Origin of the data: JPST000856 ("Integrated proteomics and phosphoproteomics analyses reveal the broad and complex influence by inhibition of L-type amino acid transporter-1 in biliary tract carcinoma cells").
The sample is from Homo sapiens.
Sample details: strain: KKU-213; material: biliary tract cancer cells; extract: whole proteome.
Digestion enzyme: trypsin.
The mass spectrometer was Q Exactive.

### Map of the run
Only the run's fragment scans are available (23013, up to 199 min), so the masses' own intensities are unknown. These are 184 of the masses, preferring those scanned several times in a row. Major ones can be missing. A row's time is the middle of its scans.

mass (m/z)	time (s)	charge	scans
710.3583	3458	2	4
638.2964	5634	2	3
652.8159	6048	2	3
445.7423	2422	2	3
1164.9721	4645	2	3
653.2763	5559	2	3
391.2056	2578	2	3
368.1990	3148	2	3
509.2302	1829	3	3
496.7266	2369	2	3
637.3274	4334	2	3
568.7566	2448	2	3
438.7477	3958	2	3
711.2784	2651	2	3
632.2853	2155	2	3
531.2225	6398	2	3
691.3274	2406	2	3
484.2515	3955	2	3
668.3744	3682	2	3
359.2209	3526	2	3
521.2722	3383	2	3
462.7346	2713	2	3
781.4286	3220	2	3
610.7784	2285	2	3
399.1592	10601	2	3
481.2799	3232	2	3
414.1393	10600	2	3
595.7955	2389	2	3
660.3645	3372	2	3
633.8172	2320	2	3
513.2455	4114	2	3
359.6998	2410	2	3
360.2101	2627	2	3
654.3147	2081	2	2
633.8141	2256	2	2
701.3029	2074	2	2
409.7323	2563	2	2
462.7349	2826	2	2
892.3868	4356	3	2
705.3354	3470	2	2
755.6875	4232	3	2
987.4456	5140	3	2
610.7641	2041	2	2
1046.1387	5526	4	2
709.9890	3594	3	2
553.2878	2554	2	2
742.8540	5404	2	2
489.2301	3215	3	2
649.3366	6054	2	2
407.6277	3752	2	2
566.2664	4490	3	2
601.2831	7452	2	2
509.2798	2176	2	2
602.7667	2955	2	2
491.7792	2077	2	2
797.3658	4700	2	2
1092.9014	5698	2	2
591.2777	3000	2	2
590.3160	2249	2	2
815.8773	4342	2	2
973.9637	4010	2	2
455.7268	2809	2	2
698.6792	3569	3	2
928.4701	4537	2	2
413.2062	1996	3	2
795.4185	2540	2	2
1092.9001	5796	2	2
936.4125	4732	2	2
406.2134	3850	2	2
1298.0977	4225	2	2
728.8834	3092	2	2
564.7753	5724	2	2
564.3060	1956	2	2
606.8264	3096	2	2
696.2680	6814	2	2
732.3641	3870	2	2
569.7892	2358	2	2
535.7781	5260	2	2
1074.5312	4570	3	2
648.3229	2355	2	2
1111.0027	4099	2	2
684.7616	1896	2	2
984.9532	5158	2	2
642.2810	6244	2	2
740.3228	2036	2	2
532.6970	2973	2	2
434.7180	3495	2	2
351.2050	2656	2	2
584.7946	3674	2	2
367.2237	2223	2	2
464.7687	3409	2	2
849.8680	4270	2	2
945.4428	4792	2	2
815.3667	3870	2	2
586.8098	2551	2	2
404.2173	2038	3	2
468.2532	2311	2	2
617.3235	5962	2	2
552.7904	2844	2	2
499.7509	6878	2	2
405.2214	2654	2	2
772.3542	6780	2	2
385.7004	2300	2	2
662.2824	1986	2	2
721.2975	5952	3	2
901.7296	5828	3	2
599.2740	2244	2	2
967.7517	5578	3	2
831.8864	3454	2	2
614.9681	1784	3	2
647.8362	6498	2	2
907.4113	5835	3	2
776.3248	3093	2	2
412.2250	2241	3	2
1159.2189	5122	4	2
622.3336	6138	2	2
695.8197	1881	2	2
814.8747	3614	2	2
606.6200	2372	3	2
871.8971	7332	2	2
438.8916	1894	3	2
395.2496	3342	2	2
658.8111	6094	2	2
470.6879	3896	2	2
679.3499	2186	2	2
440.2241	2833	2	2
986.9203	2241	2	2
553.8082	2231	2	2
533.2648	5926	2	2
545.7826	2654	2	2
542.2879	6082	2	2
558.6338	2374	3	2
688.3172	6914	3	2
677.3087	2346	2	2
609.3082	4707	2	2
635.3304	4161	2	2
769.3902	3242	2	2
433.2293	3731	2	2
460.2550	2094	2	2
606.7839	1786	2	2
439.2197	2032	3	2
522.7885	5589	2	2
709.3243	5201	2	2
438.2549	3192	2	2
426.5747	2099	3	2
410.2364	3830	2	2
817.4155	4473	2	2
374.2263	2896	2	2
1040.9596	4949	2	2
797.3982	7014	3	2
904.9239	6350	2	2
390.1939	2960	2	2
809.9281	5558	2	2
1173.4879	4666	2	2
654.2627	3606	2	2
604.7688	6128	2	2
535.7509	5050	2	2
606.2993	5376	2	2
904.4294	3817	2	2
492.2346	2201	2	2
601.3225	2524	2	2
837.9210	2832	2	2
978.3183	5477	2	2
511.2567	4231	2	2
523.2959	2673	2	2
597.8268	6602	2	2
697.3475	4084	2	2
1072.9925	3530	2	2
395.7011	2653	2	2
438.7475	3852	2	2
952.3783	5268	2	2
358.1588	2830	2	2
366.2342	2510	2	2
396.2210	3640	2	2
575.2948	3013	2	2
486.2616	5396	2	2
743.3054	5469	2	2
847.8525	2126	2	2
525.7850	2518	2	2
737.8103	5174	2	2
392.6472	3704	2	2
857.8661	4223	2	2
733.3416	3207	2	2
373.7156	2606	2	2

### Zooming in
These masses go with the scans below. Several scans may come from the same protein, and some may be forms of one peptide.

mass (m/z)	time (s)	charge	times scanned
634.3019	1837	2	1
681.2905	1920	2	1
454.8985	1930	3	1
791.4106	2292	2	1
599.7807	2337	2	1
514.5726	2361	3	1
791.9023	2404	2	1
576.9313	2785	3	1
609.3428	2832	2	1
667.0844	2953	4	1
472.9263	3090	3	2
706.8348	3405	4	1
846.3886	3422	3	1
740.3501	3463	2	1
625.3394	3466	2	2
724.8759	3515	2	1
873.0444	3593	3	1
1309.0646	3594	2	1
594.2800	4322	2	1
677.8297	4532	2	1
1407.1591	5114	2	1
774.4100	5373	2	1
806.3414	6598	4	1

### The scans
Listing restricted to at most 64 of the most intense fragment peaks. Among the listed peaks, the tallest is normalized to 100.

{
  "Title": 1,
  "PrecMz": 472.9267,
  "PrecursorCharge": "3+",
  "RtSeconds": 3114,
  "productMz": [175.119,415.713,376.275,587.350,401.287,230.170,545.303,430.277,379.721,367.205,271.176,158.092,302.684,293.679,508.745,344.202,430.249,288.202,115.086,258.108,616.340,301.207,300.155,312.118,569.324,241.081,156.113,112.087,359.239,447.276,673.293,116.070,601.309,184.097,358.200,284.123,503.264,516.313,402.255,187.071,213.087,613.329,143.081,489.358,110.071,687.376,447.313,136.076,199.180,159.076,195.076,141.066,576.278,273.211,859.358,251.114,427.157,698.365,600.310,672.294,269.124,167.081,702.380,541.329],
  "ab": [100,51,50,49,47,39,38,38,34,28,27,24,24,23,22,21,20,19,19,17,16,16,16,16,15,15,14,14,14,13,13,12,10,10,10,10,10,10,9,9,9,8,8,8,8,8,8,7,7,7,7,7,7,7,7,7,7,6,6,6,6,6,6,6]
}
Candidate: (tmt)-AEREN(deam)ADIIR (confidence 0.99)
Assigned peaks: 112.087 immonium R-NH3, 158.092 y1-NH3, 159.076 internal N(deam)A-CO, 175.119 y1, 187.071 internal N(deam)A, 230.170 tag ion, 271.176 y2-NH3, 273.211 a1, 288.202 y2, 293.679 b3²⁺, 300.155 internal ADI, 301.207 b1, 358.200 b4²⁺, 401.287 y3, 402.255 a2, 415.713 b5²⁺, 430.249 b2, 508.745 b7²⁺, 516.313 y4, 569.324 b3-NH3, 587.350 y5, 698.365 b4-NH3, 702.380 y6

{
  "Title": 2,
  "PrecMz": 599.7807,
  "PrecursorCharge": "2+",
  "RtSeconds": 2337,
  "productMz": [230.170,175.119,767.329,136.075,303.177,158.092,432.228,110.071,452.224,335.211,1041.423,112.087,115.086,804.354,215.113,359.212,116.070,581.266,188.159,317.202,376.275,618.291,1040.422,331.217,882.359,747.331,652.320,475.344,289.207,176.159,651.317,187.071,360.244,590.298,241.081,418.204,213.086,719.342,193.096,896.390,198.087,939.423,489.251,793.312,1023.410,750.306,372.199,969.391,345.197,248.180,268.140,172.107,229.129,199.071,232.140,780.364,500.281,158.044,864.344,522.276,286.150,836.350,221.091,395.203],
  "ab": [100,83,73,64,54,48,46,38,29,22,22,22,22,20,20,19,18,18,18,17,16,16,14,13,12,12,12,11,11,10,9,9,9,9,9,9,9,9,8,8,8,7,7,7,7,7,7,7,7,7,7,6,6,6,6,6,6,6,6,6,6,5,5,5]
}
Candidate: (tmt)-SN(deam)GEEGYGR (confidence 0.99)
Assigned peaks: 112.087 immonium R-NH3, 136.075 immonium Y, 158.092 y1-NH3, 175.119 y1, 187.071 internal GE, 193.096 internal GY-CO, 215.113 y2-NH3, 221.091 internal GY, 230.170 tag ion, 232.140 y2, 289.207 a1, 317.202 b1, 395.203 y3, 432.228 b2, 452.224 y4, 489.251 b3, 581.266 y5, 590.298 a4, 618.291 b4, 719.342 a5, 747.331 b5, 750.306 y7-NH3, 767.329 y7, 804.354 b6, 864.344 y8-H2O, 882.359 y8

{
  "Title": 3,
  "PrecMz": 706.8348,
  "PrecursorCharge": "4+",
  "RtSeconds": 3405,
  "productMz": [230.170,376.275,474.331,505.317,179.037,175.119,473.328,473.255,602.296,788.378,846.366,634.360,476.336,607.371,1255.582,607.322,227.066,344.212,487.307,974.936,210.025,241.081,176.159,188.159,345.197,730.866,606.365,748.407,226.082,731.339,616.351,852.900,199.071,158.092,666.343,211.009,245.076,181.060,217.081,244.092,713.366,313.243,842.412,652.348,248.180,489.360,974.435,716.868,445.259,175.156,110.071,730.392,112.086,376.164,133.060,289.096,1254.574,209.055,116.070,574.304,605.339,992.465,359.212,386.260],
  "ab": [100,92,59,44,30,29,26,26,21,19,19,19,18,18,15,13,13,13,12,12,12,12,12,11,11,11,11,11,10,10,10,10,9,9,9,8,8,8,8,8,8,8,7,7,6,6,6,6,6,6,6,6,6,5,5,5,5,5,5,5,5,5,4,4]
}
Candidate: (tmt)-NEEEDQK(tmt)EDEEDQNEEK(tmt) (confidence 0.99)
Assigned peaks: 230.170 tag ion, 344.212 b1, 376.275 y1, 445.259 a2, 473.255 b2, 487.307 y2-H2O, 505.317 y2, 574.304 a3, 602.296 b3, 616.351 y3-H2O, 634.360 y3, 666.343 b7²⁺, 730.392 y4-H2O, 730.866 b8²⁺, 731.339 b4, 748.407 y4, 788.378 b9²⁺, 846.366 b5, 852.900 b10²⁺, 974.936 b12²⁺

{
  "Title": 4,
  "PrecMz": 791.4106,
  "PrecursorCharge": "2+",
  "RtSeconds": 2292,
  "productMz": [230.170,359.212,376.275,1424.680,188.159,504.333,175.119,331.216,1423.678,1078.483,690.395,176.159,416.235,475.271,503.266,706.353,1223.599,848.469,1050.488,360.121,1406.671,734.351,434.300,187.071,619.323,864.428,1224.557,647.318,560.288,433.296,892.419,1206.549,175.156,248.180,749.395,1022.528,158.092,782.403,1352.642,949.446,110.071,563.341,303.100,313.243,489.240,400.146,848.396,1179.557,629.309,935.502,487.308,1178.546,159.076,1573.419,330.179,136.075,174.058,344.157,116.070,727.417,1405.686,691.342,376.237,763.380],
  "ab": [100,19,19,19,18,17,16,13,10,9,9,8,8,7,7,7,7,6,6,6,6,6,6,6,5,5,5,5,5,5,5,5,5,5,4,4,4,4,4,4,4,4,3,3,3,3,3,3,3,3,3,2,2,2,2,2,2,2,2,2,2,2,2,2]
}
Candidate: (tmt)-EGSGSSGTGEQK(tmt) (confidence 0.99)
Assigned peaks: 230.170 tag ion, 331.216 a1, 359.212 b1, 376.275 y1, 416.235 b2, 475.271 a3, 487.308 y2-NH3, 503.266 b3, 504.333 y2, 560.288 b4, 619.323 a5, 629.309 b5-H2O, 647.318 b5, 690.395 y4, 706.353 a6, 734.351 b6, 782.403 parent-H2O²⁺, 848.469 y6, 864.428 a8, 892.419 b8, 935.502 y7, 949.446 b9, 1022.528 y8, 1050.488 a10, 1078.483 b10, 1178.546 a11, 1179.557 a11 iso1, 1206.549 b11, 1223.599 y11

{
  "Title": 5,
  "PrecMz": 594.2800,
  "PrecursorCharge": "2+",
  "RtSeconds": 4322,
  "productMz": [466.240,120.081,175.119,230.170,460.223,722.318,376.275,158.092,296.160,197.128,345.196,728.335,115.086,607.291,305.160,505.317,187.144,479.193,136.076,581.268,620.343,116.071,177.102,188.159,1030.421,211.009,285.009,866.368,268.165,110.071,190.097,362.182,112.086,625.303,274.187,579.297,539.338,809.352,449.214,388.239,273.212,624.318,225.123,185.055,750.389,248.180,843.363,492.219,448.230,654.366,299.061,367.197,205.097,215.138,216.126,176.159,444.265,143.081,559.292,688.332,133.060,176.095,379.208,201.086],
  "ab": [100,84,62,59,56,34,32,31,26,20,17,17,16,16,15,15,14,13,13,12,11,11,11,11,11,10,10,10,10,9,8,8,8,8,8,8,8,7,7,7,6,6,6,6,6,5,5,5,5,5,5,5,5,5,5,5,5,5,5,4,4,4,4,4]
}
Candidate: (tmt)-DDFN(deam)SGFR (confidence 0.99)
Assigned peaks: 112.086 immonium R-NH3, 120.081 immonium F, 158.092 y1-NH3, 175.119 y1, 177.102 internal GF-CO, 205.097 internal GF, 230.170 tag ion, 305.160 y2-NH3, 345.196 b1, 362.182 y3-NH3, 379.208 y3, 448.230 y4-H2O, 449.214 y4-NH3, 460.223 b2, 466.240 y4, 579.297 a3, 581.268 y5, 607.291 b3, 722.318 b4, 728.335 y6, 809.352 b5, 843.363 y7, 866.368 b6

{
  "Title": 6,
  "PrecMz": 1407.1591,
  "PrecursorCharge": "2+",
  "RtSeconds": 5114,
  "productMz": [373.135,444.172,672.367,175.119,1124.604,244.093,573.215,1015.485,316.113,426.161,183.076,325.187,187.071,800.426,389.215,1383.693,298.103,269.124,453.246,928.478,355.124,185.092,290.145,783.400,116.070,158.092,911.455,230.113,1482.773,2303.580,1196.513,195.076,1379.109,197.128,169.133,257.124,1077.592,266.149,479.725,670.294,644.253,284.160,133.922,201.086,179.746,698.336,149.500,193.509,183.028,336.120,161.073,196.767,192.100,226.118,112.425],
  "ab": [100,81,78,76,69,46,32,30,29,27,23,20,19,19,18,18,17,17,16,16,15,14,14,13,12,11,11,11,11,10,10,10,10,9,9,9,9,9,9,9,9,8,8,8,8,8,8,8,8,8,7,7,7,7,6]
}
Candidate: (ac)-SADGAEADGSTQVTVEEPVQQPSVVDR (confidence 0.99)
Assigned peaks: 158.092 y1-NH3, 169.133 internal PV-CO, 175.119 y1, 183.076 b2-H2O, 185.092 internal PS, 187.071 internal AD, 197.128 internal PV, 201.086 b2, 226.118 internal QP, 230.113 internal TQ, 244.093 internal ADG, 257.124 internal QQ, 266.149 internal PSV-H2O, 284.160 internal PSV, 290.145 y2, 298.103 b3-H2O, 316.113 b3, 325.187 internal PVQ, 355.124 b4-H2O, 373.135 b4, 389.215 y3, 426.161 b5-H2O, 444.172 b5, 453.246 internal PVQQ, 573.215 b6, 644.253 b7, 672.367 y6, 783.400 y7-NH3, 800.426 y7, 911.455 y8-NH3, 928.478 y8, 1124.604 y10

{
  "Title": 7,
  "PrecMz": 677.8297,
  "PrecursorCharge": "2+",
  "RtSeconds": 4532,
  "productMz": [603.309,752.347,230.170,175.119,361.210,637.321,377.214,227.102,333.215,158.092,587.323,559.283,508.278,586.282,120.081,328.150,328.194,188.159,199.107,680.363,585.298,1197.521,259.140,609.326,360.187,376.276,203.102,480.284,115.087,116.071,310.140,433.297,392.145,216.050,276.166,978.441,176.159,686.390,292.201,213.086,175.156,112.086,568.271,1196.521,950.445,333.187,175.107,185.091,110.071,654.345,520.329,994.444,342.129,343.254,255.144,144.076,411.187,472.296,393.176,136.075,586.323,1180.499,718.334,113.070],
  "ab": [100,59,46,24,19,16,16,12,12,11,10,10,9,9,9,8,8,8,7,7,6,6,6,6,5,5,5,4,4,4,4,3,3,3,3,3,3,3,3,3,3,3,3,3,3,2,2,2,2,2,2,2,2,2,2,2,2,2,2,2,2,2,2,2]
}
Candidate: (tmt)-MFEDPETTR (confidence 0.99)
Assigned peaks: 112.086 immonium R-NH3, 120.081 immonium F, 158.092 y1-NH3, 175.107 internal TT-CO, 175.119 y1, 185.091 internal DP-CO, 199.107 internal PE-CO, 203.102 internal TT, 213.086 internal DP, 227.102 internal PE, 230.170 tag ion, 259.140 y2-NH3, 276.166 y2, 310.140 internal PET-H2O, 328.150 internal PET, 333.215 a1, 342.129 internal EDP, 360.187 y3-NH3, 361.210 b1, 377.214 y3, 392.145 internal FED, 480.284 a2, 508.278 b2, 585.298 y5-H2O, 586.282 y5-NH3, 603.309 y5, 609.326 a3, 637.321 b3, 718.334 y6, 752.347 b4, 950.445 a6, 978.441 b6, 994.444 y8

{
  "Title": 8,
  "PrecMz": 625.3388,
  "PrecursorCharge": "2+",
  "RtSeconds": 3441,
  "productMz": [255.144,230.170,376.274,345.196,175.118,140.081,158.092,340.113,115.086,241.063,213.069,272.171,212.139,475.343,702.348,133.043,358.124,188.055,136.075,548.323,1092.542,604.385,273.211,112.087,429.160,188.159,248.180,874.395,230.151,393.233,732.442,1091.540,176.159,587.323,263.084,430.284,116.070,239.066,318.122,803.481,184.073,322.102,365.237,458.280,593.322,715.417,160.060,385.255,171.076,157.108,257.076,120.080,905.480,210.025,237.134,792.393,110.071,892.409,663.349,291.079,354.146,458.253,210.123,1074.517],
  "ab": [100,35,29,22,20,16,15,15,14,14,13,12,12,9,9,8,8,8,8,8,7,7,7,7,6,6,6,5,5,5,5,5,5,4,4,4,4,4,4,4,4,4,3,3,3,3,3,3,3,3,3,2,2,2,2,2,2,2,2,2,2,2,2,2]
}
Candidate: (tmt)-DIEDGDK(tmt) (confidence 0.98)
Assigned peaks: 230.170 tag ion, 345.196 b1, 376.274 y1, 430.284 a2, 458.280 b2, 548.323 y3, 587.323 b3, 663.349 y4, 702.348 b4, 792.393 y5, 874.395 b6, 905.480 y6

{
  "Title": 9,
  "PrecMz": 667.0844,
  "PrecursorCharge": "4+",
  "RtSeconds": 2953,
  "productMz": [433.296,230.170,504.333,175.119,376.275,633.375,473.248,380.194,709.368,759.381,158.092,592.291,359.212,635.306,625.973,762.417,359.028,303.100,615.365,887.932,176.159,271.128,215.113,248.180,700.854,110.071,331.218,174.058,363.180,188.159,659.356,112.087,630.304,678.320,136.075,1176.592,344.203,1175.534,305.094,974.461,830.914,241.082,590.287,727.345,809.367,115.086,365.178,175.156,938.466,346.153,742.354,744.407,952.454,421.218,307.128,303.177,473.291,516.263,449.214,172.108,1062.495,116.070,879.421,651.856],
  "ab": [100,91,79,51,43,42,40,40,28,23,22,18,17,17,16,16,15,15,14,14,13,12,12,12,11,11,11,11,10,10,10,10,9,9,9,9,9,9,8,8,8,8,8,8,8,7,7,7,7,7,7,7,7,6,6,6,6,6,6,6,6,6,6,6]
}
Candidate: (tmt)-EREDGK(tmt)EDEGGNEEEAGK(tmt) (confidence 0.99)
Assigned peaks: 112.087 immonium R-NH3, 230.170 tag ion, 331.218 a1, 359.212 b1, 376.275 y1, 380.194 b4²⁺, 433.296 y2, 473.248 b8³⁺, 504.333 y3, 516.263 b9³⁺, 592.291 b12³⁺, 615.365 y4-H2O, 633.375 y4, 635.306 b13³⁺, 651.856 b7²⁺, 659.356 internal EDGK(tmt), 678.320 b14³⁺, 700.854 b8-NH3²⁺, 709.368 b8²⁺, 742.354 b4-NH3, 744.407 y5-H2O, 759.381 b4, 762.417 y5, 830.914 b11²⁺, 879.421 b12-NH3²⁺, 887.932 b12²⁺, 952.454 b13²⁺

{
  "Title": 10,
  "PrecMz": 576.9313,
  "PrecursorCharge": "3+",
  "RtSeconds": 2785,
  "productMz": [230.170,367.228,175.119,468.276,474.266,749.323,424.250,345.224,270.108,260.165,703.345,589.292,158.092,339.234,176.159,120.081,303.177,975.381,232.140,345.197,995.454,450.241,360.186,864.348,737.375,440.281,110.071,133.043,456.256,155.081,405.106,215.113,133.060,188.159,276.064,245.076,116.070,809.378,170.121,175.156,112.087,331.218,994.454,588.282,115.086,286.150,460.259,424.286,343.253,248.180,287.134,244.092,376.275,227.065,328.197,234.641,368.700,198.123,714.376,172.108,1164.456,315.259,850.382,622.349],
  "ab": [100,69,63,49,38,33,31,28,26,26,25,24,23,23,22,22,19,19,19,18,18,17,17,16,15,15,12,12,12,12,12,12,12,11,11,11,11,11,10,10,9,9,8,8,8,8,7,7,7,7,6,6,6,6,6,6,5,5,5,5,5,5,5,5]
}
Candidate: (tmt)-HTPGDQDC(cam)DELGR (confidence 0.99)
Assigned peaks: 110.071 immonium H, 112.087 immonium R-NH3, 133.043 immonium C(cam), 155.081 internal PG, 158.092 y1-NH3, 175.119 y1, 215.113 y2-NH3, 227.065 internal DE-H2O, 230.170 tag ion, 232.140 y2, 234.641 b2²⁺, 244.092 internal DQ, 245.076 internal DE, 270.108 internal PGD, 276.064 internal DC(cam), 328.197 y3-NH3, 339.234 a1, 345.224 y3, 360.186 b5-H2O²⁺, 367.228 b1, 405.106 internal C(cam)DE, 440.281 a2, 456.256 y4-H2O, 468.276 b2, 474.266 y4, 589.292 y5, 622.349 b4, 737.375 b5, 749.323 y6, 864.348 y7, 975.381 y8-NH3, 1164.456 y10

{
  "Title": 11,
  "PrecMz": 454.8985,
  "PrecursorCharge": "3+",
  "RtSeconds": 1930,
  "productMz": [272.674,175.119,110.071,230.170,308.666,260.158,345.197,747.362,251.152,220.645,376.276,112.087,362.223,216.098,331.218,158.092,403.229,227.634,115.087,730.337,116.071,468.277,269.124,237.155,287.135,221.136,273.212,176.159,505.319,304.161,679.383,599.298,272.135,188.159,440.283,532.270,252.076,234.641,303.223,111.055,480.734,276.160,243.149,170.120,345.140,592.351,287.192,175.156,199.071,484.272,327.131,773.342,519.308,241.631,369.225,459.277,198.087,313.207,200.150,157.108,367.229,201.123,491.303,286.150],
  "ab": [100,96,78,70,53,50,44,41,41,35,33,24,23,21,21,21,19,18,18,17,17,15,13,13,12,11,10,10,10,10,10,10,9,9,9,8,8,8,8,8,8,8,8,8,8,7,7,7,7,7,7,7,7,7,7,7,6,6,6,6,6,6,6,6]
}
Candidate: (tmt)-DRN(deam)NTEVER (confidence 0.99)
Assigned peaks: 112.087 immonium R-NH3, 157.108 y1-H2O, 158.092 y1-NH3, 175.119 y1, 230.170 tag ion, 251.152 b2²⁺, 286.150 y2-H2O, 287.135 y2-NH3, 304.161 y2, 308.666 b3²⁺, 327.131 internal NTE-H2O, 345.140 internal NTE, 345.197 b1, 403.229 y3, 480.734 b6²⁺, 484.272 b2-NH3, 532.270 y4, 599.298 b3-NH3, 730.337 y6-NH3, 747.362 y6

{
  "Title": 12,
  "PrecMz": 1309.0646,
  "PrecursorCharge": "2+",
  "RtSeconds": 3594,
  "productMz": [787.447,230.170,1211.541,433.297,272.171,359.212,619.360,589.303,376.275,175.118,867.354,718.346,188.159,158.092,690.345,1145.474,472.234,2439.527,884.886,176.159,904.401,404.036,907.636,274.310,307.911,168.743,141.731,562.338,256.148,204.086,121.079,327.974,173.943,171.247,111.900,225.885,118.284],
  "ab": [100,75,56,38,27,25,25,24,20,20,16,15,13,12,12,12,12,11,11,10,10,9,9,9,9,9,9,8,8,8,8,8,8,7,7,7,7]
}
Candidate: (tmt)-ETEEQDS(ph)DSAEQGDPAGEGK(tmt) (confidence 0.55) or (tmt)-ETEEQDSDS(ph)AEQGDPAGEGK(tmt) (confidence 0.35)
Assigned peaks (best match): 230.170 tag ion, 359.212 b1, 376.275 y1, 433.297 y2, 562.338 y3, 589.303 b3, 619.360 y4, 690.345 a4, 718.346 b4, 787.447 y6, 1145.474 b8-H3PO4

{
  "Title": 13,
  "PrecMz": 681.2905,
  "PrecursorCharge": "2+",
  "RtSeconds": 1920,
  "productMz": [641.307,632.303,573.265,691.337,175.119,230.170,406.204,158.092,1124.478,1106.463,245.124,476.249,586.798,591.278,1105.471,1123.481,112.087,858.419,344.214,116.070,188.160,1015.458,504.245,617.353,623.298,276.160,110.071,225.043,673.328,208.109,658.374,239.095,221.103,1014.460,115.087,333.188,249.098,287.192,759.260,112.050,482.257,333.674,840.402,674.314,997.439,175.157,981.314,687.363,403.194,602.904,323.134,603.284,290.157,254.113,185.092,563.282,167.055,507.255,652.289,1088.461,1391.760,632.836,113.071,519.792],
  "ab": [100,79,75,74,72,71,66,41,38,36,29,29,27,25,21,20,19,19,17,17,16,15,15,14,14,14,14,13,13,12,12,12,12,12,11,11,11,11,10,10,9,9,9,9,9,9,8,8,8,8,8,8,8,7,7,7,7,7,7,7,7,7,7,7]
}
Candidate: (tmt)-GGC(cam)S(ph)PSSSASR (confidence 0.90)
Assigned peaks: 112.087 immonium R-NH3, 158.092 y1-NH3, 175.119 y1, 230.170 tag ion, 245.124 y2-NH3, 287.192 b1, 333.188 y3, 344.214 b2, 403.194 y4-NH3, 476.249 a3, 504.245 b3, 507.255 y5, 573.265 b4-H3PO4, 632.303 parent-H3PO4²⁺, 673.328 y7-H2O, 674.314 y7-NH3, 691.337 y7

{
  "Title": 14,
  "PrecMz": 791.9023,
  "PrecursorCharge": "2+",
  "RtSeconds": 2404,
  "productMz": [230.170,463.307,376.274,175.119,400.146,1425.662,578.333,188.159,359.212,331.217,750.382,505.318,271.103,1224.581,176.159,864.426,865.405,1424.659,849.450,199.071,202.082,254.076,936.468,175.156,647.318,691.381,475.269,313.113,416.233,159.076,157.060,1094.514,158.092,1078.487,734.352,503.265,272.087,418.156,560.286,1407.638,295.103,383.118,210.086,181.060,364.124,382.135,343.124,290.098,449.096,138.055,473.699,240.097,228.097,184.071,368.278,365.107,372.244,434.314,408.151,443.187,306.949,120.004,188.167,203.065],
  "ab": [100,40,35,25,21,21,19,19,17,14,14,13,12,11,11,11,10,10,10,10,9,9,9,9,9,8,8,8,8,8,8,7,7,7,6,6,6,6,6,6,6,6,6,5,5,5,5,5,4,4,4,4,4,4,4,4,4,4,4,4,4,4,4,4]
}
Compared with scan 4, this peptide measures about 0.98 Da heavier. Shared peaks include that scan's b1, b2, b3, b4, b5, b6, b10 and y1. Shifted by that mass: scan 4's y2 to 505.318, y4 to 691.381, y6 to 849.450, y11 to 1224.581.
Candidate: (tmt)-EGSGSSGTGEQ(deam)K(tmt) (confidence 0.99)
Assigned peaks: 184.071 internal GSG-H2O, 202.082 internal GSG, 230.170 tag ion, 331.217 a1, 359.212 b1, 376.274 y1, 416.233 b2, 475.269 a3, 503.265 b3, 505.318 y2, 560.286 b4, 647.318 b5, 691.381 y4, 734.352 b6, 849.450 y6, 1078.487 b10, 1224.581 y11

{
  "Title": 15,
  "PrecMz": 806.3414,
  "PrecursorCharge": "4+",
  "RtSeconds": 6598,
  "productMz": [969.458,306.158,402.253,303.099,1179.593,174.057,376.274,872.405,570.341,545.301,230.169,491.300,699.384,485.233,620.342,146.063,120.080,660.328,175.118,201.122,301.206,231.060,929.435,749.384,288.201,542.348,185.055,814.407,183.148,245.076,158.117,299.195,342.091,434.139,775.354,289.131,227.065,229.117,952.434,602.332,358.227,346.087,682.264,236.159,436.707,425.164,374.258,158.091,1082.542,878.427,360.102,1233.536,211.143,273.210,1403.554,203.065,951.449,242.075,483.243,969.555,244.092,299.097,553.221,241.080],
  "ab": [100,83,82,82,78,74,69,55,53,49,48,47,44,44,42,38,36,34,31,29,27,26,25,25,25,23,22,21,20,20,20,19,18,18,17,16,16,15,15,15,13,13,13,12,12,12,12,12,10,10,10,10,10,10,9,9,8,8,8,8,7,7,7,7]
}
Candidate: (tmt)-ATPAEDDEDDDIDLFGS(ph)DNEEEDK(tmt) (confidence 0.99)
Assigned peaks: 120.080 immonium F, 230.169 tag ion, 273.210 a1, 301.206 b1, 342.091 internal EDD-H2O, 346.087 internal DDD, 360.102 internal EDD, 374.258 a2, 376.274 y1, 402.253 b2, 491.300 y2, 542.348 a4, 570.341 b4, 602.332 y3-H2O, 620.342 y3, 699.384 b5, 749.384 y4, 814.407 b6, 878.427 y5, 929.435 b7, 1233.536 y9-H3PO4, 1403.554 b11

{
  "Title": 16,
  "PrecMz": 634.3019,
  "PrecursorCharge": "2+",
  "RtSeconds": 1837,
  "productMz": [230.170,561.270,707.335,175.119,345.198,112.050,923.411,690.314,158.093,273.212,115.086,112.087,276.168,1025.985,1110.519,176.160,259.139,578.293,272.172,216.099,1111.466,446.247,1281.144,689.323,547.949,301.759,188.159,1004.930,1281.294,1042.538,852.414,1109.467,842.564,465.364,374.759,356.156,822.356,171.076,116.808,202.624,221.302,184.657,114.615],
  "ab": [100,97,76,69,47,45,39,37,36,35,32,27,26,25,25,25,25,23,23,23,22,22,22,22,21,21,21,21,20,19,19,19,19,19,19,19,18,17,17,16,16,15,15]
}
Candidate: (tmt)-DTN(deam)ESTNTR (confidence 0.99)
Assigned peaks: 112.087 immonium R-NH3, 158.093 y1-NH3, 175.119 y1, 216.099 internal TN, 230.170 tag ion, 259.139 y2-NH3, 276.168 y2, 345.198 b1, 446.247 b2, 561.270 b3, 578.293 y5, 689.323 y6-H2O, 690.314 b4, 707.335 y6, 822.356 y7, 923.411 y8

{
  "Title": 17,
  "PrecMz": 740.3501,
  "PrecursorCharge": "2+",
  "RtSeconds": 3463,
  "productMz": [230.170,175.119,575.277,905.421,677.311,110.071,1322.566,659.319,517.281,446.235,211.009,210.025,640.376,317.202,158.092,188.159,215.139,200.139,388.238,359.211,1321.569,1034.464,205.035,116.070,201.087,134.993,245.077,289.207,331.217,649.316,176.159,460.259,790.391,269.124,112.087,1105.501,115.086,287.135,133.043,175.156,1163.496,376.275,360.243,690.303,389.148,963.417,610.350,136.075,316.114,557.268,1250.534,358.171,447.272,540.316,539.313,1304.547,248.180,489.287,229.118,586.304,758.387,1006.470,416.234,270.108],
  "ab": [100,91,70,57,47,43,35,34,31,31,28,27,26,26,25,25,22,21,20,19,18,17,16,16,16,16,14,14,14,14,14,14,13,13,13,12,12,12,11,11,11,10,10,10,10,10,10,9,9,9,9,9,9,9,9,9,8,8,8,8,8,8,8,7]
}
Candidate: (tmt)-SAEC(cam)IDEAAER (confidence 0.99)
Assigned peaks: 112.087 immonium R-NH3, 133.043 immonium C(cam), 158.092 y1-NH3, 175.119 y1, 201.087 internal AE, 229.118 internal ID, 230.170 tag ion, 245.077 internal DE, 287.135 y2-NH3, 289.207 a1, 316.114 internal DEA, 317.202 b1, 358.171 y3-NH3, 360.243 a2, 388.238 b2, 389.148 internal C(cam)ID, 446.235 y4, 489.287 a3, 517.281 b3, 557.268 y5-H2O, 575.277 y5, 649.316 a4, 677.311 b4, 690.303 y6, 790.391 b5, 905.421 b6, 963.417 y8, 1006.470 a7, 1034.464 b7, 1105.501 b8, 1163.496 y10

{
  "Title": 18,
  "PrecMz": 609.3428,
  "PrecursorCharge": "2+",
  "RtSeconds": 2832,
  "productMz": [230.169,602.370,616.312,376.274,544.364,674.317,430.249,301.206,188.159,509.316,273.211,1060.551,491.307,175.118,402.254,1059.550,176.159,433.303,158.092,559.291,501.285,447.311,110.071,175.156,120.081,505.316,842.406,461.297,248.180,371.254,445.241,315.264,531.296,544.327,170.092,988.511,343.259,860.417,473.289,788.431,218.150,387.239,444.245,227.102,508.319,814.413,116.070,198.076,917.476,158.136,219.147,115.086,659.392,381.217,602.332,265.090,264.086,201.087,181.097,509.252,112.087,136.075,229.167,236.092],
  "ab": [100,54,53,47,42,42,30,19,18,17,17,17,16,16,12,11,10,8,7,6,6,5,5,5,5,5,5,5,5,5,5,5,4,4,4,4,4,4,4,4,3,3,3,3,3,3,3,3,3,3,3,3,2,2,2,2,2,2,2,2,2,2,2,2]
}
Candidate: (tmt)-AEEDPAK(tmt) (confidence 0.65) or (tmt)-AEADPEK(tmt) (confidence 0.15)
Assigned peaks (best match): 230.169 tag ion, 273.211 a1, 301.206 b1, 376.274 y1, 402.254 a2, 430.249 b2, 447.311 y2, 531.296 a3, 544.364 y3, 559.291 b3, 659.392 y4, 674.317 b4, 788.431 y5, 814.413 a6, 842.406 b6, 917.476 y6

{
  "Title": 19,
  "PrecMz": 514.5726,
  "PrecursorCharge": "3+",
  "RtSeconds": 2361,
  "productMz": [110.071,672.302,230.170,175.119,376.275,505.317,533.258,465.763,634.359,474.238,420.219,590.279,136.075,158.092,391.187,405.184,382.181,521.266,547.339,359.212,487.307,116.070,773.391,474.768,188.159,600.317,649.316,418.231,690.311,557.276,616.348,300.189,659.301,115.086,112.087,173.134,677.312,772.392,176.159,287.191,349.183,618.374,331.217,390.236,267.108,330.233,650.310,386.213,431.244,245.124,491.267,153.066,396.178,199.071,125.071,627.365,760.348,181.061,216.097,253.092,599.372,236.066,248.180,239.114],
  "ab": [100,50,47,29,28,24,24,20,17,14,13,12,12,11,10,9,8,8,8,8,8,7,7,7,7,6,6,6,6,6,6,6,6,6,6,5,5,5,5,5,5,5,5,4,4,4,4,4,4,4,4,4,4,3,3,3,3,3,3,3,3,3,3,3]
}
Candidate: (tmt)-GMDGSTNETASSR (confidence 0.99)
Assigned peaks: 112.087 immonium R-NH3, 158.092 y1-NH3, 175.119 y1, 230.170 tag ion, 245.124 y2-NH3, 287.191 b1, 349.183 y3, 390.236 a2, 418.231 b2, 420.219 y4, 521.266 y5, 533.258 b3, 590.279 b4, 649.316 a5, 650.310 y6, 659.301 b5-H2O, 677.312 b5, 760.348 b6-H2O

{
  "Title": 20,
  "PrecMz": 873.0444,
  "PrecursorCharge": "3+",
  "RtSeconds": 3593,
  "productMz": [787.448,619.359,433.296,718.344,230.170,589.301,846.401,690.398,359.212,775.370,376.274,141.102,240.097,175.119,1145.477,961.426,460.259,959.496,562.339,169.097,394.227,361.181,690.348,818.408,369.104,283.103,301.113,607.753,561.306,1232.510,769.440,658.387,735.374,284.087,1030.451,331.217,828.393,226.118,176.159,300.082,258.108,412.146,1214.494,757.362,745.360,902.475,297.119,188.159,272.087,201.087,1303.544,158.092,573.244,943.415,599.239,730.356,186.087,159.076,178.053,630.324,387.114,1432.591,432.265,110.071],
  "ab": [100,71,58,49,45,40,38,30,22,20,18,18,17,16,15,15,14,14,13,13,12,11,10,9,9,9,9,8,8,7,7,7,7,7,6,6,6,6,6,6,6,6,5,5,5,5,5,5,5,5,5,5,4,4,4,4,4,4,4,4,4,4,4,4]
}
Candidate: (tmt)-ETEEQDS(ph)DSAEQGDPAGEGK(tmt) (confidence 0.98)
Assigned peaks: 141.102 internal PA-CO, 158.092 internal QG-CO, 159.076 internal SA, 169.097 internal PA, 186.087 internal QG, 201.087 internal AE, 226.118 internal PAG, 230.170 tag ion, 240.097 internal EQ-H2O, 258.108 internal EQ, 301.113 internal QGD, 331.217 a1, 359.212 b1, 376.274 y1, 394.227 y6²⁺, 432.265 a2, 433.296 y2, 460.259 b2, 561.306 a3, 562.339 y3, 589.301 b3, 619.359 y4, 690.348 a4, 690.398 y5, 718.344 b4, 769.440 y6-H2O, 787.448 y6, 818.408 a5, 828.393 b5-H2O, 846.401 b5, 902.475 y7, 943.415 b6-H2O, 959.496 y8, 961.426 b6, 1030.451 b7-H3PO4, 1145.477 b8-H3PO4, 1232.510 b9-H3PO4, 1303.544 b10-H3PO4, 1432.591 b11-H3PO4

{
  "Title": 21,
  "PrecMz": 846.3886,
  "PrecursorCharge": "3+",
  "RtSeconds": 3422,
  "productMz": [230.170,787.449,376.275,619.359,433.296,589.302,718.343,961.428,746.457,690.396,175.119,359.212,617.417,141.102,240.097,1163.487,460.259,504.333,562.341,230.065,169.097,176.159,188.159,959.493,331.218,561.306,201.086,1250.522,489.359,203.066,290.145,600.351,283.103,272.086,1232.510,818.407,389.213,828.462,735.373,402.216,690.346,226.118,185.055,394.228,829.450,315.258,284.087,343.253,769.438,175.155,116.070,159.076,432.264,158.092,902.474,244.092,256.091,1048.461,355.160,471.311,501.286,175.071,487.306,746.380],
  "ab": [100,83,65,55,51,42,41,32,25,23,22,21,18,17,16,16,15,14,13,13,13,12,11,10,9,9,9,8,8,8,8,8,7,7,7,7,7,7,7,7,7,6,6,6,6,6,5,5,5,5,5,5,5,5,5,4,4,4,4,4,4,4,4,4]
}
Compared with scan 20, the neutral mass is about 79.97 Da lighter. The peaks in common include that scan's y2, y3, y4, y5, y6, y6²⁺, y7 and y8.
Candidate: (tmt)-ETEEQDSDSAEQGDPAGEGK(tmt) (confidence 0.99)
Assigned peaks: 141.102 internal PA-CO, 159.076 internal SA, 169.097 internal PA, 175.071 internal DS-CO, 185.055 internal DS-H2O, 201.086 internal AE, 203.066 internal DS, 226.118 internal PAG, 230.170 tag ion, 244.092 internal QD, 331.218 a1, 355.160 internal PAGE, 359.212 b1, 376.275 y1, 394.228 y6²⁺, 432.264 a2, 433.296 y2, 460.259 b2, 561.306 a3, 562.341 y3, 589.302 b3, 619.359 y4, 690.346 a4, 690.396 y5, 718.343 b4, 769.438 y6-H2O, 787.449 y6, 902.474 y7, 959.493 y8, 961.428 b6, 1048.461 b7, 1163.487 b8, 1232.510 b9-H2O, 1250.522 b9

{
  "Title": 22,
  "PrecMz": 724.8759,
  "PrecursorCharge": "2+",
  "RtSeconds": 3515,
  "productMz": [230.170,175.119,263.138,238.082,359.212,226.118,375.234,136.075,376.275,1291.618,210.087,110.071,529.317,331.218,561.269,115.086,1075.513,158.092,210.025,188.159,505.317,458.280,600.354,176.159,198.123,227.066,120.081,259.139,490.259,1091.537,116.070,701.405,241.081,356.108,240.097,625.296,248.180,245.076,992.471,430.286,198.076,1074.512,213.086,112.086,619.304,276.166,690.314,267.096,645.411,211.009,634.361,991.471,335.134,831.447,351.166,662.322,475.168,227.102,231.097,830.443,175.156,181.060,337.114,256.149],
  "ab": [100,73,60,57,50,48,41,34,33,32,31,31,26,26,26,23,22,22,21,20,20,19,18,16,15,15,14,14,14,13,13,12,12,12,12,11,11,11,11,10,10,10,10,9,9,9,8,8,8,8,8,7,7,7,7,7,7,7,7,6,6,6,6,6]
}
Candidate: (tmt)-EVAATEEDVTR (confidence 0.99)
Assigned peaks: 112.086 immonium R-NH3, 158.092 y1-NH3, 175.119 y1, 230.170 tag ion, 259.139 y2-NH3, 276.166 y2, 331.218 a1, 359.212 b1, 375.234 y3, 430.286 a2, 458.280 b2, 475.168 internal TEED, 490.259 y4, 529.317 b3, 600.354 b4, 619.304 y5, 701.405 b5, 830.443 b6, 991.471 y9, 1074.512 b8

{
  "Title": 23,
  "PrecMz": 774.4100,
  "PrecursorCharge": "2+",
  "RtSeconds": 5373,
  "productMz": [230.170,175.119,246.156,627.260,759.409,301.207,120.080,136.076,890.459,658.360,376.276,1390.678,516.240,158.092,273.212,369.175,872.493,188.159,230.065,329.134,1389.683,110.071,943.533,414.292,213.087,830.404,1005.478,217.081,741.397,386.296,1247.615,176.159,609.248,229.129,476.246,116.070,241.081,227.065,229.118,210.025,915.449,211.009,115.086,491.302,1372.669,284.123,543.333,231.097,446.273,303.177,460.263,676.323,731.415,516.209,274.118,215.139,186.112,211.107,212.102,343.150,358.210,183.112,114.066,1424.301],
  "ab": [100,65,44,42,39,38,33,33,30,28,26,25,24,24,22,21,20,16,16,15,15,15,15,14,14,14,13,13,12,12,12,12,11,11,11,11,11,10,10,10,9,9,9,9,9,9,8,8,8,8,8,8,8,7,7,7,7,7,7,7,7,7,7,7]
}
Candidate: (tmt)-ALEDSS(ph)FLK(tmt) (confidence 0.50) or (tmt)-ALEDS(ph)SFLK(tmt) (confidence 0.45)
Assigned peaks (best match): 120.080 immonium F, 230.170 tag ion, 273.212 a1, 301.207 b1, 376.276 y1, 386.296 a2, 414.292 b2, 543.333 b3, 658.360 b4, 890.459 y5, 1005.478 y6, 1247.615 y8

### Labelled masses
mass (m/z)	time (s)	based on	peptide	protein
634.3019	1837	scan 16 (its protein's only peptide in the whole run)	(tmt)-DTN(deam)ESTNTR	TMED10 (rests on one peptide)
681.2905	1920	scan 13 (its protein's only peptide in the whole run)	(tmt)-GGC(cam)S(ph)PSSSASR	GJB3 (rests on one peptide)
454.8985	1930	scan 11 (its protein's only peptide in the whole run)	(tmt)-DRN(deam)NTEVER	RNF213 (rests on one peptide)
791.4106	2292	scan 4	(tmt)-EGSGSSGTGEQK(tmt)	HSPA9
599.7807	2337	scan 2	(tmt)-SN(deam)GEEGYGR	ANAPC5
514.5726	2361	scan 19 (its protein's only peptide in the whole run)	(tmt)-GMDGSTNETASSR	RRP15 (rests on one peptide)
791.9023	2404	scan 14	(tmt)-EGSGSSGTGEQ(deam)K(tmt)	HSPA9
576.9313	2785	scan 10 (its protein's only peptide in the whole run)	(tmt)-HTPGDQDC(cam)DELGR	CHTF8 (rests on one peptide)
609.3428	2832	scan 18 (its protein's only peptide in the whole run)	(tmt)-AEEDPAK(tmt) (uncertain)	PITPNA, if the peptide is right (rests on one peptide)
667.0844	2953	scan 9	(tmt)-EREDGK(tmt)EDEGGNEEEAGK(tmt)	HMGN5
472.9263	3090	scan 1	(tmt)-AEREN(deam)ADIIR	ATAD3A (or a close relative)
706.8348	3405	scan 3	(tmt)-NEEEDQK(tmt)EDEEDQNEEK(tmt)	HMGN5
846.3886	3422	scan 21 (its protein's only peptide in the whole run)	(tmt)-ETEEQDSDSAEQGDPAGEGK(tmt)	TRIM16 (rests on one peptide)
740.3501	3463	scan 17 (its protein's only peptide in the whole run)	(tmt)-SAEC(cam)IDEAAER	PM20D2 (rests on one peptide)
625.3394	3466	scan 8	(tmt)-DIEDGDK(tmt)	CUL4B
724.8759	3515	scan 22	(tmt)-EVAATEEDVTR	LMO7
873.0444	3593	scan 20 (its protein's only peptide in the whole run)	(tmt)-ETEEQDS(ph)DSAEQGDPAGEGK(tmt)	TRIM16 (rests on one peptide)
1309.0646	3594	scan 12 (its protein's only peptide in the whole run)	(tmt)-ETEEQDS(ph)DSAEQGDPAGEGK(tmt) (site uncertain)	TRIM16 (rests on one peptide)
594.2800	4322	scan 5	(tmt)-DDFN(deam)SGFR	EIF4H
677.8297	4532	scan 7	(tmt)-MFEDPETTR	EIF3E
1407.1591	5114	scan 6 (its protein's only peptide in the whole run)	(ac)-SADGAEADGSTQVTVEEPVQQPSVVDR	PLIN3 (rests on one peptide)
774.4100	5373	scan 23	(tmt)-ALEDSS(ph)FLK(tmt) (site uncertain)	LMO7
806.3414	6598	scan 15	(tmt)-ATPAEDDEDDDIDLFGS(ph)DNEEEDK(tmt)	EEF1D

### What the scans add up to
- Scans 3 and 9: 2 peptides of High mobility group nucleosome-binding domain-containing protein 5 (HMGN5, P82970). These scans cover residues 125-141 and 234-251 of its 282 residues.
- Scans 22 and 23: 2 peptides of LIM domain only protein 7 (LMO7, Q8WWI1). These scans cover residues 207-215 and 975-985 of its 1683 residues.